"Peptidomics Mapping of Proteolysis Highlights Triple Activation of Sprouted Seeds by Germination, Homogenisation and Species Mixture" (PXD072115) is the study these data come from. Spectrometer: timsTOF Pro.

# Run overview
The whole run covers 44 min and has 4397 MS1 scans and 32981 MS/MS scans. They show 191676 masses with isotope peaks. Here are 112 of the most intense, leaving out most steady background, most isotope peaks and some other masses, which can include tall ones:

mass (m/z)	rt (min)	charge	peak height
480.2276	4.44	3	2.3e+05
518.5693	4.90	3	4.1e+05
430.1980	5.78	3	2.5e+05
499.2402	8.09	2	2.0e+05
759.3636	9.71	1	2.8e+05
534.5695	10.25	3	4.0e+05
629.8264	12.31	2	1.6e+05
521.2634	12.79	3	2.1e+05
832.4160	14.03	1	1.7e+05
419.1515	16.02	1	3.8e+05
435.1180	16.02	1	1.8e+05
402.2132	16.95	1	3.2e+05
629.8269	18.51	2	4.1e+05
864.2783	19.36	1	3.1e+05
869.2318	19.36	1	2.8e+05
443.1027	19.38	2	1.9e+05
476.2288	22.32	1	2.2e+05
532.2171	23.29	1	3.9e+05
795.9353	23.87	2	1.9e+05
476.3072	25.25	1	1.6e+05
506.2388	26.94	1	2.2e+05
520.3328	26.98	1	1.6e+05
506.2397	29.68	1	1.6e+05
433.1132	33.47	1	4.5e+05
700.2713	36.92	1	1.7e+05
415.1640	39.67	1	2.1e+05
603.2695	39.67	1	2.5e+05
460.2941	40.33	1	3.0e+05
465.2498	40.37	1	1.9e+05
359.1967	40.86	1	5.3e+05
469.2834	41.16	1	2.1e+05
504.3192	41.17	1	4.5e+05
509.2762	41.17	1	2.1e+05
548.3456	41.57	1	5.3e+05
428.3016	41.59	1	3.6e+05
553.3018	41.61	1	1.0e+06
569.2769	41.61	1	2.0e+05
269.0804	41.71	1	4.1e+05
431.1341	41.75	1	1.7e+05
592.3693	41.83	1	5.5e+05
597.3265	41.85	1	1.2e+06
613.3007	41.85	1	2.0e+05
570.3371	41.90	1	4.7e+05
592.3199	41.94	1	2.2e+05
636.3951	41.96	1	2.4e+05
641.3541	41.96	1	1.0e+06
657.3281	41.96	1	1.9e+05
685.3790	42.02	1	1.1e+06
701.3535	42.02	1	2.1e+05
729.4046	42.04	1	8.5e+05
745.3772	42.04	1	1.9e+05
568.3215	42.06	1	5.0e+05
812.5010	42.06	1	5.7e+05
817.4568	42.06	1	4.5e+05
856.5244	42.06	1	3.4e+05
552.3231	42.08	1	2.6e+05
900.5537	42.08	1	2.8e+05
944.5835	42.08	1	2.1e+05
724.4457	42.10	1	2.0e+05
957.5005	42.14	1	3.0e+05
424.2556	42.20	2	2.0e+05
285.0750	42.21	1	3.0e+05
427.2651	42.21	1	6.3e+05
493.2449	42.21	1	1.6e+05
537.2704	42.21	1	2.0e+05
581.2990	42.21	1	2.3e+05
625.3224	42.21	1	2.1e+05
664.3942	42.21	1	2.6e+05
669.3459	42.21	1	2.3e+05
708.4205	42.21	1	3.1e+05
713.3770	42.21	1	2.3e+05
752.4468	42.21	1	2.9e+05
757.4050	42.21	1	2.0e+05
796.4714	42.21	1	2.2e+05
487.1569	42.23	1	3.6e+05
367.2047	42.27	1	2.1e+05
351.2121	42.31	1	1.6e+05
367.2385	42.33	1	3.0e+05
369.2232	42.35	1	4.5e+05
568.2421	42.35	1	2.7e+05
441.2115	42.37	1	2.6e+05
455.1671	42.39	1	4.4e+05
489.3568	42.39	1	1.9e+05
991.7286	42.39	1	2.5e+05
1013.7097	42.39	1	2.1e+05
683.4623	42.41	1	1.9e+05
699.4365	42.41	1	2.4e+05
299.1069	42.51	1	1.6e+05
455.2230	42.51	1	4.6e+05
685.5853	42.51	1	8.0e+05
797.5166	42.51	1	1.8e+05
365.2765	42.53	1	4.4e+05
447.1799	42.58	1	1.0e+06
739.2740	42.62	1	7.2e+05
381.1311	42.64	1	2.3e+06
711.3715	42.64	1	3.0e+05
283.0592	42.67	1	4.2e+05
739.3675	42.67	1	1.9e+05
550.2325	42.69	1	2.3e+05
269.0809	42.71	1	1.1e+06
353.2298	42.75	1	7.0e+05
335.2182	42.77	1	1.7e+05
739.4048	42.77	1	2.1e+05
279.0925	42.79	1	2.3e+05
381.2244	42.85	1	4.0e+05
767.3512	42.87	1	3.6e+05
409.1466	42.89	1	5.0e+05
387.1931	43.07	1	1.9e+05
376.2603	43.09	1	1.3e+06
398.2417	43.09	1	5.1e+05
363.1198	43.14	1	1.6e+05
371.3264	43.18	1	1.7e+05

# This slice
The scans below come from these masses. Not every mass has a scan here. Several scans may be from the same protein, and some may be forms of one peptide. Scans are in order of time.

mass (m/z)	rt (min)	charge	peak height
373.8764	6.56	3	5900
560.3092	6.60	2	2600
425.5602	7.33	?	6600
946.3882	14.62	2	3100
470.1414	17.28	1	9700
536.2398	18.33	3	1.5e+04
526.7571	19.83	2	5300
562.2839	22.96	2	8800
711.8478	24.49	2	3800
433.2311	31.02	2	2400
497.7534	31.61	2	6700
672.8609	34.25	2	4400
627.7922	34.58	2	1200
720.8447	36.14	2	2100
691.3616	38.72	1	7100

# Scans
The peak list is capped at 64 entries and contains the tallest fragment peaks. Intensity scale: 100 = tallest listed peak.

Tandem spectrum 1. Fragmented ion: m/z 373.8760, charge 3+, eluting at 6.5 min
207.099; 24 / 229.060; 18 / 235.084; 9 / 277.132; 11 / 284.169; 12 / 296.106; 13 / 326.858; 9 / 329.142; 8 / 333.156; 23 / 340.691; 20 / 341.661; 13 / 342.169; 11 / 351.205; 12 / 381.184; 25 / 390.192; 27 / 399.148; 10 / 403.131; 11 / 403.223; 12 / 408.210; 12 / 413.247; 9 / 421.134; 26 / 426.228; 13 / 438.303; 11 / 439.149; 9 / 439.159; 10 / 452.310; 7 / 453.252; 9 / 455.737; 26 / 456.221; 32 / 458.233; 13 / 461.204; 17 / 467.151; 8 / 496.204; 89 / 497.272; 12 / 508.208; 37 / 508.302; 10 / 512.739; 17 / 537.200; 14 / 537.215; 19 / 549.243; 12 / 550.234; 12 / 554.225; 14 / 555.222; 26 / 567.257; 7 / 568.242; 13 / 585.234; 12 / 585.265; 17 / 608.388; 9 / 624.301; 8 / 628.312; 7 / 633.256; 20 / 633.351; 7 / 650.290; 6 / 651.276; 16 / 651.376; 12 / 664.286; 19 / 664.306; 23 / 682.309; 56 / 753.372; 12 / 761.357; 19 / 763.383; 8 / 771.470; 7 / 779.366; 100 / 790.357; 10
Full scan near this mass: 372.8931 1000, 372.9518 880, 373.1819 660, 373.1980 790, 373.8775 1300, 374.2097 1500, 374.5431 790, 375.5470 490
Ions assigned: 284.169 (y2) | 341.661 (y6 2+) | 381.184 (y3-H2O) | 390.192 (y7 2+) | 399.148 (internal PEGD) | 438.303 (b4) | 439.159 (internal EGDH) | 456.221 (y4) | 496.204 (internal PPEGD) | 567.257 (y5-H2O) | 568.242 (y5-NH3) | 585.265 (y5) | 664.306 (y6-H2O) | 682.309 (y6) | 761.357 (y7-H2O) | 779.366 (y7)
Best candidate: IVKPPEGDHK - high
Protein: Universal stress protein A-like protein isoform X1 (LOC101491895, A0A1S3EBM6)

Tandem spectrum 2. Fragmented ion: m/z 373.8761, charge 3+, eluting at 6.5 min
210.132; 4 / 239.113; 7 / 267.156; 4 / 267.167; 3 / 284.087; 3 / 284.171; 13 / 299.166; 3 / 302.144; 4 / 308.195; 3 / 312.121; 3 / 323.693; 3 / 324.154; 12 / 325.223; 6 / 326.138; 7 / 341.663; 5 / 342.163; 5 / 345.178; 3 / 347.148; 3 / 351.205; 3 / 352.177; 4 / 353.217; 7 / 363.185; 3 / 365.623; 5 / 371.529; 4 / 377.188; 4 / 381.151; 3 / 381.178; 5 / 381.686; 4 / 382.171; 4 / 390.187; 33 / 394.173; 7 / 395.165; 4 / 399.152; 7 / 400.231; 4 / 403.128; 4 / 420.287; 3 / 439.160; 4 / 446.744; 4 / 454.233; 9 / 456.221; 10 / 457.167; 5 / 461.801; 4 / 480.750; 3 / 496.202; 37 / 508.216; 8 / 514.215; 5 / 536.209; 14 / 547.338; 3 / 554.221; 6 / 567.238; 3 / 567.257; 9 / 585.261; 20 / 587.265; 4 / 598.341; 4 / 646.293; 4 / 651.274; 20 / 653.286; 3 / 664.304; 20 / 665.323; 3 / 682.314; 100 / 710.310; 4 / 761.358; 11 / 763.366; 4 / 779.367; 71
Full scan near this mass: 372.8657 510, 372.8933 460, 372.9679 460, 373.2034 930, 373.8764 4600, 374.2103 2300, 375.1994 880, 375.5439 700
Same precursor as scan 1 and at about the same time. The peaks in common include scan 1's y2, y4, y5, y6, y6 2+, y7 and y7 2+.
Ions assigned: 284.171 (y2) | 324.154 (internal PPE) | 325.223 (internal VKP) | 341.663 (y6 2+) | 381.178 (y7-H2O 2+) | 382.171 (y3-NH3) | 390.187 (y7 2+) | 399.152 (internal PEGD) | 454.233 (y8 2+) | 456.221 (y4) | 496.202 (internal PPEGD) | 536.209 (internal PEGDH) | 567.257 (y5-H2O) | 585.261 (y5) | 664.304 (y6-H2O) | 682.314 (y6) | 761.358 (y7-H2O) | 779.367 (y7)
Best candidate: IVKPPEGDHK - high
Protein: Universal stress protein A-like protein isoform X1 (LOC101491895, A0A1S3EBM6)

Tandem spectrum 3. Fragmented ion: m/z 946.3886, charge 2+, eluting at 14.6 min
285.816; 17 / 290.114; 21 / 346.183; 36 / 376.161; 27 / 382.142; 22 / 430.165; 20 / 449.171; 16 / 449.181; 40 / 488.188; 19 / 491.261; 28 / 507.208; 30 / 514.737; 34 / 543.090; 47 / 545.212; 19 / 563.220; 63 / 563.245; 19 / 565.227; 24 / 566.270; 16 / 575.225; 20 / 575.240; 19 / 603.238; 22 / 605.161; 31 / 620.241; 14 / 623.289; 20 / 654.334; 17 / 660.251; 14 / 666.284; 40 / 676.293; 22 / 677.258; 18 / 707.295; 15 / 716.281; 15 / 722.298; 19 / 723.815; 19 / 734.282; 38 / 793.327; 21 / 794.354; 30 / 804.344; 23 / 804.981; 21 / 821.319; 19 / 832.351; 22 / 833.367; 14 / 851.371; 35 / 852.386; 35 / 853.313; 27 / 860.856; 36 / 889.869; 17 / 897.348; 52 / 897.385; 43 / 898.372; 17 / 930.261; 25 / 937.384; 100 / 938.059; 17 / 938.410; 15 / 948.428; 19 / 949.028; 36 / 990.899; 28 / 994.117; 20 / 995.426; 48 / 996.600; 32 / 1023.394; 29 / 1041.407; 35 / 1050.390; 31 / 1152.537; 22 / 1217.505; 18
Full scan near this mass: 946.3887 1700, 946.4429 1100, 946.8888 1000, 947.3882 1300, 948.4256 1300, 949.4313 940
Ions assigned: 346.183 (y4) | 449.181 (b6) | 488.188 (b7-H2O) | 545.212 (b8-H2O) | 563.220 (b8) | 566.270 (y6) | 620.241 (b9) | 623.289 (y7) | 677.258 (b10) | 716.281 (b11-H2O) | 722.298 (y19 2+) | 734.282 (b11) | 794.354 (y10) | 832.351 (y21 2+) | 851.371 (y11) | 860.856 (y22 2+) | 897.348 (b12) | 937.384 (p-H2O 2+) | 938.410 (y12) | 995.426 (y13) | 1023.394 (b14-H2O) | 1041.407 (b14)
Best candidate: GGGGGYGGGGGYGSGGGGGGYGGGR - high
Protein: Glycine-rich RNA-binding protein-like (LOC101493850, A0A1S2Y9J2)

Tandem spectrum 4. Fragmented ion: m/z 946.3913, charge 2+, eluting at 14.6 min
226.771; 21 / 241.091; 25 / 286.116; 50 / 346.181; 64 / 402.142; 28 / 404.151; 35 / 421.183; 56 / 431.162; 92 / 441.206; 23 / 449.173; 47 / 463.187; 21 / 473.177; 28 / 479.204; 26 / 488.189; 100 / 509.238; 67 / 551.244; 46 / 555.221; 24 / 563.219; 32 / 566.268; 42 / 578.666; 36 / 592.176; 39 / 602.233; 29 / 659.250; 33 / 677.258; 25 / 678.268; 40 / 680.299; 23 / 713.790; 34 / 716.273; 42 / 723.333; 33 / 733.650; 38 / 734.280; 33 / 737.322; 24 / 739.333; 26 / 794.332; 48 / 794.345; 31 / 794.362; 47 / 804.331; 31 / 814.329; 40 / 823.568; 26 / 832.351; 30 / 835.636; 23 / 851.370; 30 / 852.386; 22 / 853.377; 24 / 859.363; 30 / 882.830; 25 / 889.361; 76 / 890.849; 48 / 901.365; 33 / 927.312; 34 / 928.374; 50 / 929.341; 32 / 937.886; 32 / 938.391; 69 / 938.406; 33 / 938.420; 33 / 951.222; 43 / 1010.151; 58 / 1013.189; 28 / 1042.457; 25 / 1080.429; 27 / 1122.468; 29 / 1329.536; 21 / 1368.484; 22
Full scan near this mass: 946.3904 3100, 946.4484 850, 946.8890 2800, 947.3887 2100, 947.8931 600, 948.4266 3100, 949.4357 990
Same precursor as scan 3 and at about the same time. Shared peaks include scan 3's b10, b11, y4, y6, y10, y11, y12 and y21 2+.
Ions assigned: 286.116 (b5) | 346.181 (y4) | 421.183 (a6) | 431.162 (b6-H2O) | 449.173 (b6) | 488.189 (b7-H2O) | 509.238 (y5) | 563.219 (b8) | 566.268 (y6) | 602.233 (b9-H2O) | 659.250 (b10-H2O) | 677.258 (b10) | 680.299 (y8) | 713.790 (y19-NH3 2+) | 716.273 (b11-H2O) | 734.280 (b11) | 737.322 (y9) | 794.362 (y10) | 832.351 (y21 2+) | 851.370 (y11) | 889.361 (y23 2+) | 937.886 (p-NH3 2+) | 938.391 (p-NH3 2+ 13C) | 938.406 (y12) | 1080.429 (b15-H2O) | 1329.536 (y17)
Best candidate: GGGGGYGGGGGYGSGGGGGGYGGGR - high
Protein: Glycine-rich RNA-binding protein-like (LOC101493850, A0A1S2Y9J2)

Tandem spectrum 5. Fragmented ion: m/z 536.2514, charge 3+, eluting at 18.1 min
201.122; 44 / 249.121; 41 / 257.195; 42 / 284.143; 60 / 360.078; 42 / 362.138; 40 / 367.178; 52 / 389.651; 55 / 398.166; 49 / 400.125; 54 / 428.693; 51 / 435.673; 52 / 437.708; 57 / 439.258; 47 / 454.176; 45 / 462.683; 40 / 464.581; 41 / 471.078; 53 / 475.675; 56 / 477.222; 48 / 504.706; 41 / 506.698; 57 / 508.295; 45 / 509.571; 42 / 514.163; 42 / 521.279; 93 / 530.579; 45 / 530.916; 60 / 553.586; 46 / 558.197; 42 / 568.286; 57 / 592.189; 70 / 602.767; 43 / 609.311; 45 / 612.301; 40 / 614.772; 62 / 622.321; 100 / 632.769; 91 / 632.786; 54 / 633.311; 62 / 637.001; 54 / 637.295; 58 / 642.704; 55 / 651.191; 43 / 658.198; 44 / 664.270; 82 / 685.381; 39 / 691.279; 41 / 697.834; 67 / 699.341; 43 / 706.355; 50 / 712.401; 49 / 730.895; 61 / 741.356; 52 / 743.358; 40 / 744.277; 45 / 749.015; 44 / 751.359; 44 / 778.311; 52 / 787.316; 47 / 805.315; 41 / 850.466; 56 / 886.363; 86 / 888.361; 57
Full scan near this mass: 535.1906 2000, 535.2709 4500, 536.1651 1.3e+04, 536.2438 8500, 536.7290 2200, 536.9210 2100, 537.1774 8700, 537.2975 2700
Ions assigned: 257.195 (y2-H2O) | 367.178 (y6-H2O 2+) | 428.693 (b7 2+) | 521.279 (y4) | 530.579 (p-NH3 3+) | 530.916 (p-NH3 3+ 13C) | 609.311 (b5-NH3) | 622.321 (y5) | 632.786 (y10 2+) | 741.356 (b6) | 751.359 (y6)
Best candidate: DVKPWDDETDMKK - medium
Protein: Elongation factor 1-delta 2-like (LOC101496460, A0A1S2YMU0), if the peptide is right

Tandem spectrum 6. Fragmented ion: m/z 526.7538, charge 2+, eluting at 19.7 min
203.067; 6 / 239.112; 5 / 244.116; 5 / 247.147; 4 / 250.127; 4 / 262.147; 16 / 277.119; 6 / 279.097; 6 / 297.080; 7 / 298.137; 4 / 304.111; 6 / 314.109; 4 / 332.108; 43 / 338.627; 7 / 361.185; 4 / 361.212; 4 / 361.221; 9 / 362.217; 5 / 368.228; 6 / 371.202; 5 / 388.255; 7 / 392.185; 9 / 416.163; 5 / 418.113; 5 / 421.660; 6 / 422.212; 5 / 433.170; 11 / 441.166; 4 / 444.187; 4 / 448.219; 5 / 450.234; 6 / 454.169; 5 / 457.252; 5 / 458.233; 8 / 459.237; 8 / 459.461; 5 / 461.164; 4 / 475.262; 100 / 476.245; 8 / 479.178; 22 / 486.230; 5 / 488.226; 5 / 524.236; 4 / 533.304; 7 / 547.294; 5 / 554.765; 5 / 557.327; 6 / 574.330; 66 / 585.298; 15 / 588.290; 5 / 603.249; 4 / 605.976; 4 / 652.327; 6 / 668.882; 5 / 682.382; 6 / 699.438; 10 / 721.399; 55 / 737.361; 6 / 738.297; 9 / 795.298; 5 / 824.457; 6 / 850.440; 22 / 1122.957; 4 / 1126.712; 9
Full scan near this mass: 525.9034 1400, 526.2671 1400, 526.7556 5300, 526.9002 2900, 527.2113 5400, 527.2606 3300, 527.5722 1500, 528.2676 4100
Ions assigned: 203.067 (b2) | 262.147 (y2) | 277.119 (internal EF) | 304.111 (a3) | 332.108 (b3) | 361.185 (internal FVN) | 361.221 (y3) | 457.252 (y4-H2O) | 458.233 (y4-NH3) | 461.164 (b4-H2O) | 475.262 (y4) | 479.178 (b4) | 574.330 (y5) | 721.399 (y6) | 850.440 (y7)
Best candidate: SDEFVNVSR - high
Protein: Elongation factor 1-delta 2-like (LOC101496460, A0A1S2YMU0)

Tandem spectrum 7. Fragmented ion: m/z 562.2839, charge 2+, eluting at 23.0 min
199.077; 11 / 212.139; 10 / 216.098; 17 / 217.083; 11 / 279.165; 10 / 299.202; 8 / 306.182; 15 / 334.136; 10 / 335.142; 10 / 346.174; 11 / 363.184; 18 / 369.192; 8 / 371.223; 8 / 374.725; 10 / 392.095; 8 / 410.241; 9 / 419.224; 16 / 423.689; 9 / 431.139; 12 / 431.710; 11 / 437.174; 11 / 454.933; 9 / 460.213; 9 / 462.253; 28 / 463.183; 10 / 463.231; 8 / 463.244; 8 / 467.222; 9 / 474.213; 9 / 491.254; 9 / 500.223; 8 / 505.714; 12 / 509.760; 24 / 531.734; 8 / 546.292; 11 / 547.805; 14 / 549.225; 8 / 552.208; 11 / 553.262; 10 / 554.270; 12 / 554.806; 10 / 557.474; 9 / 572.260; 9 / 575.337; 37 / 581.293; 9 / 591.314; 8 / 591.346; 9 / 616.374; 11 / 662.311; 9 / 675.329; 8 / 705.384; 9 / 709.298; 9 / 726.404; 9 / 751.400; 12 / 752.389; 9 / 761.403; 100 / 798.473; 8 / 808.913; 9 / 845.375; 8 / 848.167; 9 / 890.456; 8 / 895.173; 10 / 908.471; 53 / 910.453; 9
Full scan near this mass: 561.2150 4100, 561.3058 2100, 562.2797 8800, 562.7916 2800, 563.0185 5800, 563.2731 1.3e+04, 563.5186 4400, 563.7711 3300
Ions assigned: 216.098 (b2) | 279.165 (y5-H2O 2+) | 334.136 (internal FGE) | 363.184 (y3) | 462.253 (y4) | 509.760 (y9-H2O 2+) | 549.225 (b5) | 575.337 (y5) | 662.311 (b6) | 761.403 (y7) | 890.456 (y8-H2O) | 908.471 (y8)
Best candidate: SQFGEIVESK - high
Protein: Glycine-rich RNA-binding protein-like (LOC101493850, A0A1S2Y9J2)

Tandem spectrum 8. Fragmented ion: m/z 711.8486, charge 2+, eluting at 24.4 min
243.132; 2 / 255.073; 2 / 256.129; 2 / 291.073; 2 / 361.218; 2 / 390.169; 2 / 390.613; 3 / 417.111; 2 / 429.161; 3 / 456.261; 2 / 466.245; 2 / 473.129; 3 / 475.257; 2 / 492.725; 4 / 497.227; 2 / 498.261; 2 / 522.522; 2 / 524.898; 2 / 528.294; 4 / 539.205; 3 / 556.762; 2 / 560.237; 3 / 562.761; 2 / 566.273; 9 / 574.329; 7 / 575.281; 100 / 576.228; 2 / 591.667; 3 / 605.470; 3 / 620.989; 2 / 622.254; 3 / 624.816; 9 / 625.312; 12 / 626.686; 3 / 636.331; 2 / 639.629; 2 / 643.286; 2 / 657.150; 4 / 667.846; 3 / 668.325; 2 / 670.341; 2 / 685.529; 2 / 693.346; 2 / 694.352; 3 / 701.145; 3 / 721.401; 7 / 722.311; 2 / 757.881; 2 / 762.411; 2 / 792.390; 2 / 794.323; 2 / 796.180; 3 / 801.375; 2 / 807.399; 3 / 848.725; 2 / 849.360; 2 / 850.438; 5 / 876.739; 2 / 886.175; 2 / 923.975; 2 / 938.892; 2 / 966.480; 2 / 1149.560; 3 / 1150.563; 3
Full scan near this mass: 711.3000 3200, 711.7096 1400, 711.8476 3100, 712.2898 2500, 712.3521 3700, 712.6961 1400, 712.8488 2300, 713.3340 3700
Compared with scan 6, the neutral mass is about 370.19 Da heavier. Recurring here: scan 6's y3, y4, y5, y6 and y7. Shifted by that mass: scan 6's b4 to 849.360 (b8 here).
Ions assigned: 256.129 (b3-H2O) | 361.218 (y3) | 429.161 (internal PSDE) | 475.257 (y4) | 566.273 (y10-H2O 2+) | 574.329 (y5) | 575.281 (y10 2+) | 576.228 (internal PSDEF) | 624.816 (y11 2+) | 668.325 (y12 2+) | 721.401 (y6) | 849.360 (b8) | 850.438 (y7) | 1149.560 (y10) | 1150.563 (y10 13C)
Best candidate: SSVPSDEFVNVSR - high
Protein: Elongation factor 1-delta 2-like (LOC101496460, A0A1S2YMU0)

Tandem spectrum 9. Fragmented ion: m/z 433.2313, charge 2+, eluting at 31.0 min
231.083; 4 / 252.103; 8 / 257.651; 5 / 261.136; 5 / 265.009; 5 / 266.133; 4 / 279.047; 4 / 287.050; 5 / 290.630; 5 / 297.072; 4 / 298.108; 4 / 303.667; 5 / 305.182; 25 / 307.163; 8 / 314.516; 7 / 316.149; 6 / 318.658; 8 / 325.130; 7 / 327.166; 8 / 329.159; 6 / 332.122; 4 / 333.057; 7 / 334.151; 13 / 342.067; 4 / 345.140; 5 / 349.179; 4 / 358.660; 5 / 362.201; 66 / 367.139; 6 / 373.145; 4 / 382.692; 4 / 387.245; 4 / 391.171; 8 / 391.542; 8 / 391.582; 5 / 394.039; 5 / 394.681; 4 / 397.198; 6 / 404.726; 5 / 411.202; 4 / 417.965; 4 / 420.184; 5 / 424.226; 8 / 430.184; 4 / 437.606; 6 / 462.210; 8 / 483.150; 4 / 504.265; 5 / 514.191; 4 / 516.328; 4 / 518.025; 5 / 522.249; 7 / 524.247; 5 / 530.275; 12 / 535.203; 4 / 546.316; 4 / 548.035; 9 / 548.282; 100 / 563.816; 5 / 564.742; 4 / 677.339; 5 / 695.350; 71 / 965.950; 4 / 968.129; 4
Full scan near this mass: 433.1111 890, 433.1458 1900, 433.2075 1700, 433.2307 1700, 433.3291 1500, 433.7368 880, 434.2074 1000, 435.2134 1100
Ions assigned: 266.133 (y5-NH3 2+) | 305.182 (y3) | 362.201 (y4) | 404.726 (y7 2+) | 424.226 (p-H2O 2+) | 462.210 (internal FWGA) | 504.265 (b4) | 530.275 (y5-H2O) | 548.282 (y5) | 677.339 (y6-H2O) | 695.350 (y6)
Best candidate: GLFWGASK - high
Protein: Elongation factor 1-delta 2-like (LOC101496460, A0A1S2YMU0)

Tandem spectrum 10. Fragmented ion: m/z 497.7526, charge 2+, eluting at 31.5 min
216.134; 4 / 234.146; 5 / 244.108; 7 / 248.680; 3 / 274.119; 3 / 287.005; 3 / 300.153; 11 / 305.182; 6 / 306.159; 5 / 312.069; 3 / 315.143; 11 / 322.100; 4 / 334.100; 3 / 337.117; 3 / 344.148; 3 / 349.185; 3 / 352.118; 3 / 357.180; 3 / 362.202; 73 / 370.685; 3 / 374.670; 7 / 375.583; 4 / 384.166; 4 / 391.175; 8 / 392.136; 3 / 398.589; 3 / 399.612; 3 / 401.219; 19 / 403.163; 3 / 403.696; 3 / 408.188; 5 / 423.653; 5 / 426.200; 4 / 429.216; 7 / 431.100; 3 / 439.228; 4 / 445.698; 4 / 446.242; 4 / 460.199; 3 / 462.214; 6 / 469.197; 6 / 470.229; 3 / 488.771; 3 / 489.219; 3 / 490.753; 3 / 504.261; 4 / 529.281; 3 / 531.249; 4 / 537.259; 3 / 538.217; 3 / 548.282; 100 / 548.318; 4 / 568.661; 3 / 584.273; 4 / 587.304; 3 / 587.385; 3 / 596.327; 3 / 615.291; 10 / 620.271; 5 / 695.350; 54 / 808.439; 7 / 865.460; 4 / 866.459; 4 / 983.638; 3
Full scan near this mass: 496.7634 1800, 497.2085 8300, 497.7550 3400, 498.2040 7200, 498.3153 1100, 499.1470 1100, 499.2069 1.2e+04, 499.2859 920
Against scan 9, this peptide measures about 129.04 Da heavier. Recurring here: that scan's y3, y4, y5 and y6.
Ions assigned: 216.134 (y2-H2O) | 234.146 (y2) | 244.108 (internal WG) | 300.153 (b3) | 305.182 (y3) | 315.143 (internal WGA) | 362.202 (y4) | 391.175 (internal FWG) | 429.216 (b4-H2O) | 462.214 (internal FWGA) | 504.261 (internal GLFW) | 531.249 (y5-NH3) | 548.282 (y5) | 615.291 (b5-H2O) | 695.350 (y6) | 808.439 (y7) | 865.460 (y8) | 866.459 (y8 13C)
Best candidate: EGLFWGASK - high
Protein: Elongation factor 1-delta 2-like (LOC101496460, A0A1S2YMU0)

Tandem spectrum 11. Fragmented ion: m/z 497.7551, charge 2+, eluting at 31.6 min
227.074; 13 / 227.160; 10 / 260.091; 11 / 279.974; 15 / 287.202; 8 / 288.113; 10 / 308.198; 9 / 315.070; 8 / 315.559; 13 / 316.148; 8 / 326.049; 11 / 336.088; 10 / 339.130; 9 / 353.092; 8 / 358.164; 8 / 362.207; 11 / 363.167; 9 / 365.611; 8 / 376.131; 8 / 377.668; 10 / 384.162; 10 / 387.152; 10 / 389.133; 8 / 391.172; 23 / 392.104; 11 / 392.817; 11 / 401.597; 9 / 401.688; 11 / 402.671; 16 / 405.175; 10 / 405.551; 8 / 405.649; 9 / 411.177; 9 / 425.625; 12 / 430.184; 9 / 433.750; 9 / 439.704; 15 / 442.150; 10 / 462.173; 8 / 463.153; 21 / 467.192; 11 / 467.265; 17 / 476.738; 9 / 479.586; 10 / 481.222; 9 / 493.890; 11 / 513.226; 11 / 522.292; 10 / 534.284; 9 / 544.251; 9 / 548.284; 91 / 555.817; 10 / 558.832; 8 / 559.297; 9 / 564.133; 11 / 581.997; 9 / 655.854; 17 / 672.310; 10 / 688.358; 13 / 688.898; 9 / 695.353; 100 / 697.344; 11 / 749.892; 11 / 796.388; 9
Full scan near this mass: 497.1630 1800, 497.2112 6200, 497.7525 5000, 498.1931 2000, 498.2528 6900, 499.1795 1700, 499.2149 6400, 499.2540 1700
Same precursor as scan 10 and at about the same time. Recurring here: that scan's y4, y5 and y6.
Ions assigned: 362.207 (y4) | 548.284 (y5) | 672.310 (b6-H2O) | 695.353 (y6)
Best candidate: EGLFWGASK - medium
Protein: Elongation factor 1-delta 2-like (LOC101496460, A0A1S2YMU0), if the peptide is right

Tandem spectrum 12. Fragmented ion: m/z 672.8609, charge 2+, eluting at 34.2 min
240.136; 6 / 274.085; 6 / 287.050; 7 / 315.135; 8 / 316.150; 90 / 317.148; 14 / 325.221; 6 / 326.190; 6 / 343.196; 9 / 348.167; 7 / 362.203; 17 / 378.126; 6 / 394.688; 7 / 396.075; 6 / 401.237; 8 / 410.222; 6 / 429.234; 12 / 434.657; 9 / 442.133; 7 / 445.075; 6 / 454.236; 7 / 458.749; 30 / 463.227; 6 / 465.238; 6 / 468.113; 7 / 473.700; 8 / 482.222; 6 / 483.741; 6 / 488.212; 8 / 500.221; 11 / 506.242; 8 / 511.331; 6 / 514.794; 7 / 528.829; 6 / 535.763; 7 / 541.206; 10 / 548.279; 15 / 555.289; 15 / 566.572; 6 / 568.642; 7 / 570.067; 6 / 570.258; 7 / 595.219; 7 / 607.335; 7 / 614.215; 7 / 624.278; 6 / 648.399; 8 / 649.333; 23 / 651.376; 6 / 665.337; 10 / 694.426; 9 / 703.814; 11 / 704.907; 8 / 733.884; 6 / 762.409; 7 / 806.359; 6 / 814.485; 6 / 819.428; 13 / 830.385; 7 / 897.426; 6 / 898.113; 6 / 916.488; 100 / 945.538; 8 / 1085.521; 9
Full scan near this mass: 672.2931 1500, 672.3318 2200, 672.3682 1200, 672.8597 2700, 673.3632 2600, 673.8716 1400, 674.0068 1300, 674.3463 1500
Ions assigned: 316.150 (b3) | 362.203 (y4) | 401.237 (a4) | 410.222 (y8 2+) | 429.234 (b4) | 458.749 (y9 2+) | 548.279 (y5) | 555.289 (internal PGLTW) | 649.333 (y6) | 762.409 (y7) | 819.428 (y8) | 916.488 (y9)
Best candidate: SVELPGLTWGASK - low; else SVEIPGLTWGASK - low
Leucine and isoleucine cannot be told apart here.
Protein: a variant or close relative of Elongation factor 1-delta 2-like (LOC101496460, A0A1S2YMU0)

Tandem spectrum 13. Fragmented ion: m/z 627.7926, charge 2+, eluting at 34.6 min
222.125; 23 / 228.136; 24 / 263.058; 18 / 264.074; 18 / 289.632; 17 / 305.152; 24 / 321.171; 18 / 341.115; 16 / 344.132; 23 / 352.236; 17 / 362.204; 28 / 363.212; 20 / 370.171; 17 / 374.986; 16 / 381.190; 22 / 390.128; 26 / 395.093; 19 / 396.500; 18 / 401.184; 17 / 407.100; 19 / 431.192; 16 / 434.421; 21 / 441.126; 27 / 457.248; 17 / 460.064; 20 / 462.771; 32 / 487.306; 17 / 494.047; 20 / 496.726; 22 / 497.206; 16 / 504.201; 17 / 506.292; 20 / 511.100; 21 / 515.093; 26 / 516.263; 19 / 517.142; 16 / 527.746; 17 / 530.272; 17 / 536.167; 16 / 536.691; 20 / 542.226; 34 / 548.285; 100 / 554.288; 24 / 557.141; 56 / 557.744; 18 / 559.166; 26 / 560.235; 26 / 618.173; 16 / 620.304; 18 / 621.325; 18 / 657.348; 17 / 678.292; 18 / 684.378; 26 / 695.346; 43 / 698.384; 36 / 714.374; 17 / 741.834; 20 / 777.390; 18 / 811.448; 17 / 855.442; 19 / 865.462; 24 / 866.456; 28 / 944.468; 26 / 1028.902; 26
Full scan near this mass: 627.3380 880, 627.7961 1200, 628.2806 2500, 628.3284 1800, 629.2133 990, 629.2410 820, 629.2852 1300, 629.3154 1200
Compared with scan 10, the neutral mass is about 260.08 Da heavier. The peaks in common include that scan's y4, y5, y6 and y8. Moved by the same mass: that scan's b3 to 560.235 (b5 here).
Ions assigned: 362.204 (y4) | 390.128 (b3) | 431.192 (internal MEGL) | 530.272 (y5-H2O) | 542.226 (b5-H2O) | 548.285 (y5) | 560.235 (b5) | 695.346 (y6) | 865.462 (y8)
Best candidate: EMEGLFWGASK - fairly high
Protein: Elongation factor 1-delta 2-like (LOC101496460, A0A1S2YMU0)

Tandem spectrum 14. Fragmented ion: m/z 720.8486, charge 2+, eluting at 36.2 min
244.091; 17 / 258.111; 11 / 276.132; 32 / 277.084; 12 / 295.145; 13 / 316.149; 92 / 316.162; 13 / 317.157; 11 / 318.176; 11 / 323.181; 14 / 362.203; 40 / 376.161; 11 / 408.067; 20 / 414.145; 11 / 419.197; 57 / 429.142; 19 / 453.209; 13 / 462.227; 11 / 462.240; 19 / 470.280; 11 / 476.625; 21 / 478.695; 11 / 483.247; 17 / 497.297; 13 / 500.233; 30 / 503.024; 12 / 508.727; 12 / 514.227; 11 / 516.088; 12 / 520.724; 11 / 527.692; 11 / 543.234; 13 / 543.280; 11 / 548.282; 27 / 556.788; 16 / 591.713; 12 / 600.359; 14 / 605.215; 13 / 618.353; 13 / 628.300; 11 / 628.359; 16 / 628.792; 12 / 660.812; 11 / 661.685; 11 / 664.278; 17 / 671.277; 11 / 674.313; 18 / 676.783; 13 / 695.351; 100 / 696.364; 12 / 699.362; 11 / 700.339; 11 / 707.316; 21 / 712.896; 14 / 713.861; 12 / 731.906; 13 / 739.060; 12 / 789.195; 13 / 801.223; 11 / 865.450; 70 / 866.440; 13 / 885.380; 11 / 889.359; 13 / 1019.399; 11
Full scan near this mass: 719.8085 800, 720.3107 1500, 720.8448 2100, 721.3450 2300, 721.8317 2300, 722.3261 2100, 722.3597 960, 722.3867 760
Compared with scan 13, this peptide measures about 186.11 Da heavier. The peaks in common include that scan's y4, y5, y6 and y8.
Ions assigned: 316.149 (b3) | 362.203 (y4) | 548.282 (y5) | 695.351 (y6) | 865.450 (y8)
Best candidate: SVEMEGLFWGASK - fairly high
Protein: Elongation factor 1-delta 2-like (LOC101496460, A0A1S2YMU0)

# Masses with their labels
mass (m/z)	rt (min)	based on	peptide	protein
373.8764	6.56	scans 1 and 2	IVKPPEGDHK	Universal stress protein A-like protein isoform X1 (A0A1S3EBM6)
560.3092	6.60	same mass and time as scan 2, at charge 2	IVKPPEGDHK	Universal stress protein A-like protein isoform X1 (A0A1S3EBM6)
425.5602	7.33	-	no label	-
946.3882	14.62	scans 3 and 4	GGGGGYGGGGGYGSGGGGGGYGGGR	Glycine-rich RNA-binding protein-like (A0A1S2Y9J2)
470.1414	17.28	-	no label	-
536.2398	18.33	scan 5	DVKPWDDETDMKK (uncertain)	Elongation factor 1-delta 2-like (A0A1S2YMU0), if the peptide is right
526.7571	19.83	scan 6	SDEFVNVSR	Elongation factor 1-delta 2-like (A0A1S2YMU0)
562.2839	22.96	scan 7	SQFGEIVESK	Glycine-rich RNA-binding protein-like (A0A1S2Y9J2)
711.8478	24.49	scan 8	SSVPSDEFVNVSR	Elongation factor 1-delta 2-like (A0A1S2YMU0)
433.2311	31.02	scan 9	GLFWGASK	Elongation factor 1-delta 2-like (A0A1S2YMU0)
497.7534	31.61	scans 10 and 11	EGLFWGASK	Elongation factor 1-delta 2-like (A0A1S2YMU0)
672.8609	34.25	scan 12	SVELPGLTWGASK (I or L uncertain)	a variant or close relative of Elongation factor 1-delta 2-like (A0A1S2YMU0)
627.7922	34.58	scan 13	EMEGLFWGASK	Elongation factor 1-delta 2-like (A0A1S2YMU0)
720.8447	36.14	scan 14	SVEMEGLFWGASK	Elongation factor 1-delta 2-like (A0A1S2YMU0)
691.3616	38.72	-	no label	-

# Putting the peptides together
- Scans 3, 4 and 7: 2 peptides of Glycine-rich RNA-binding protein-like (LOC101493850, A0A1S2Y9J2). These scans cover residues 27-36 and 134-158 of its 189 residues.
- Scans 6, 8, 9, 10, 12, 13 and 14: 7 peptides of Elongation factor 1-delta 2-like (LOC101496460, A0A1S2YMU0) or of its close relatives. Scans 5 and 11 may belong here too.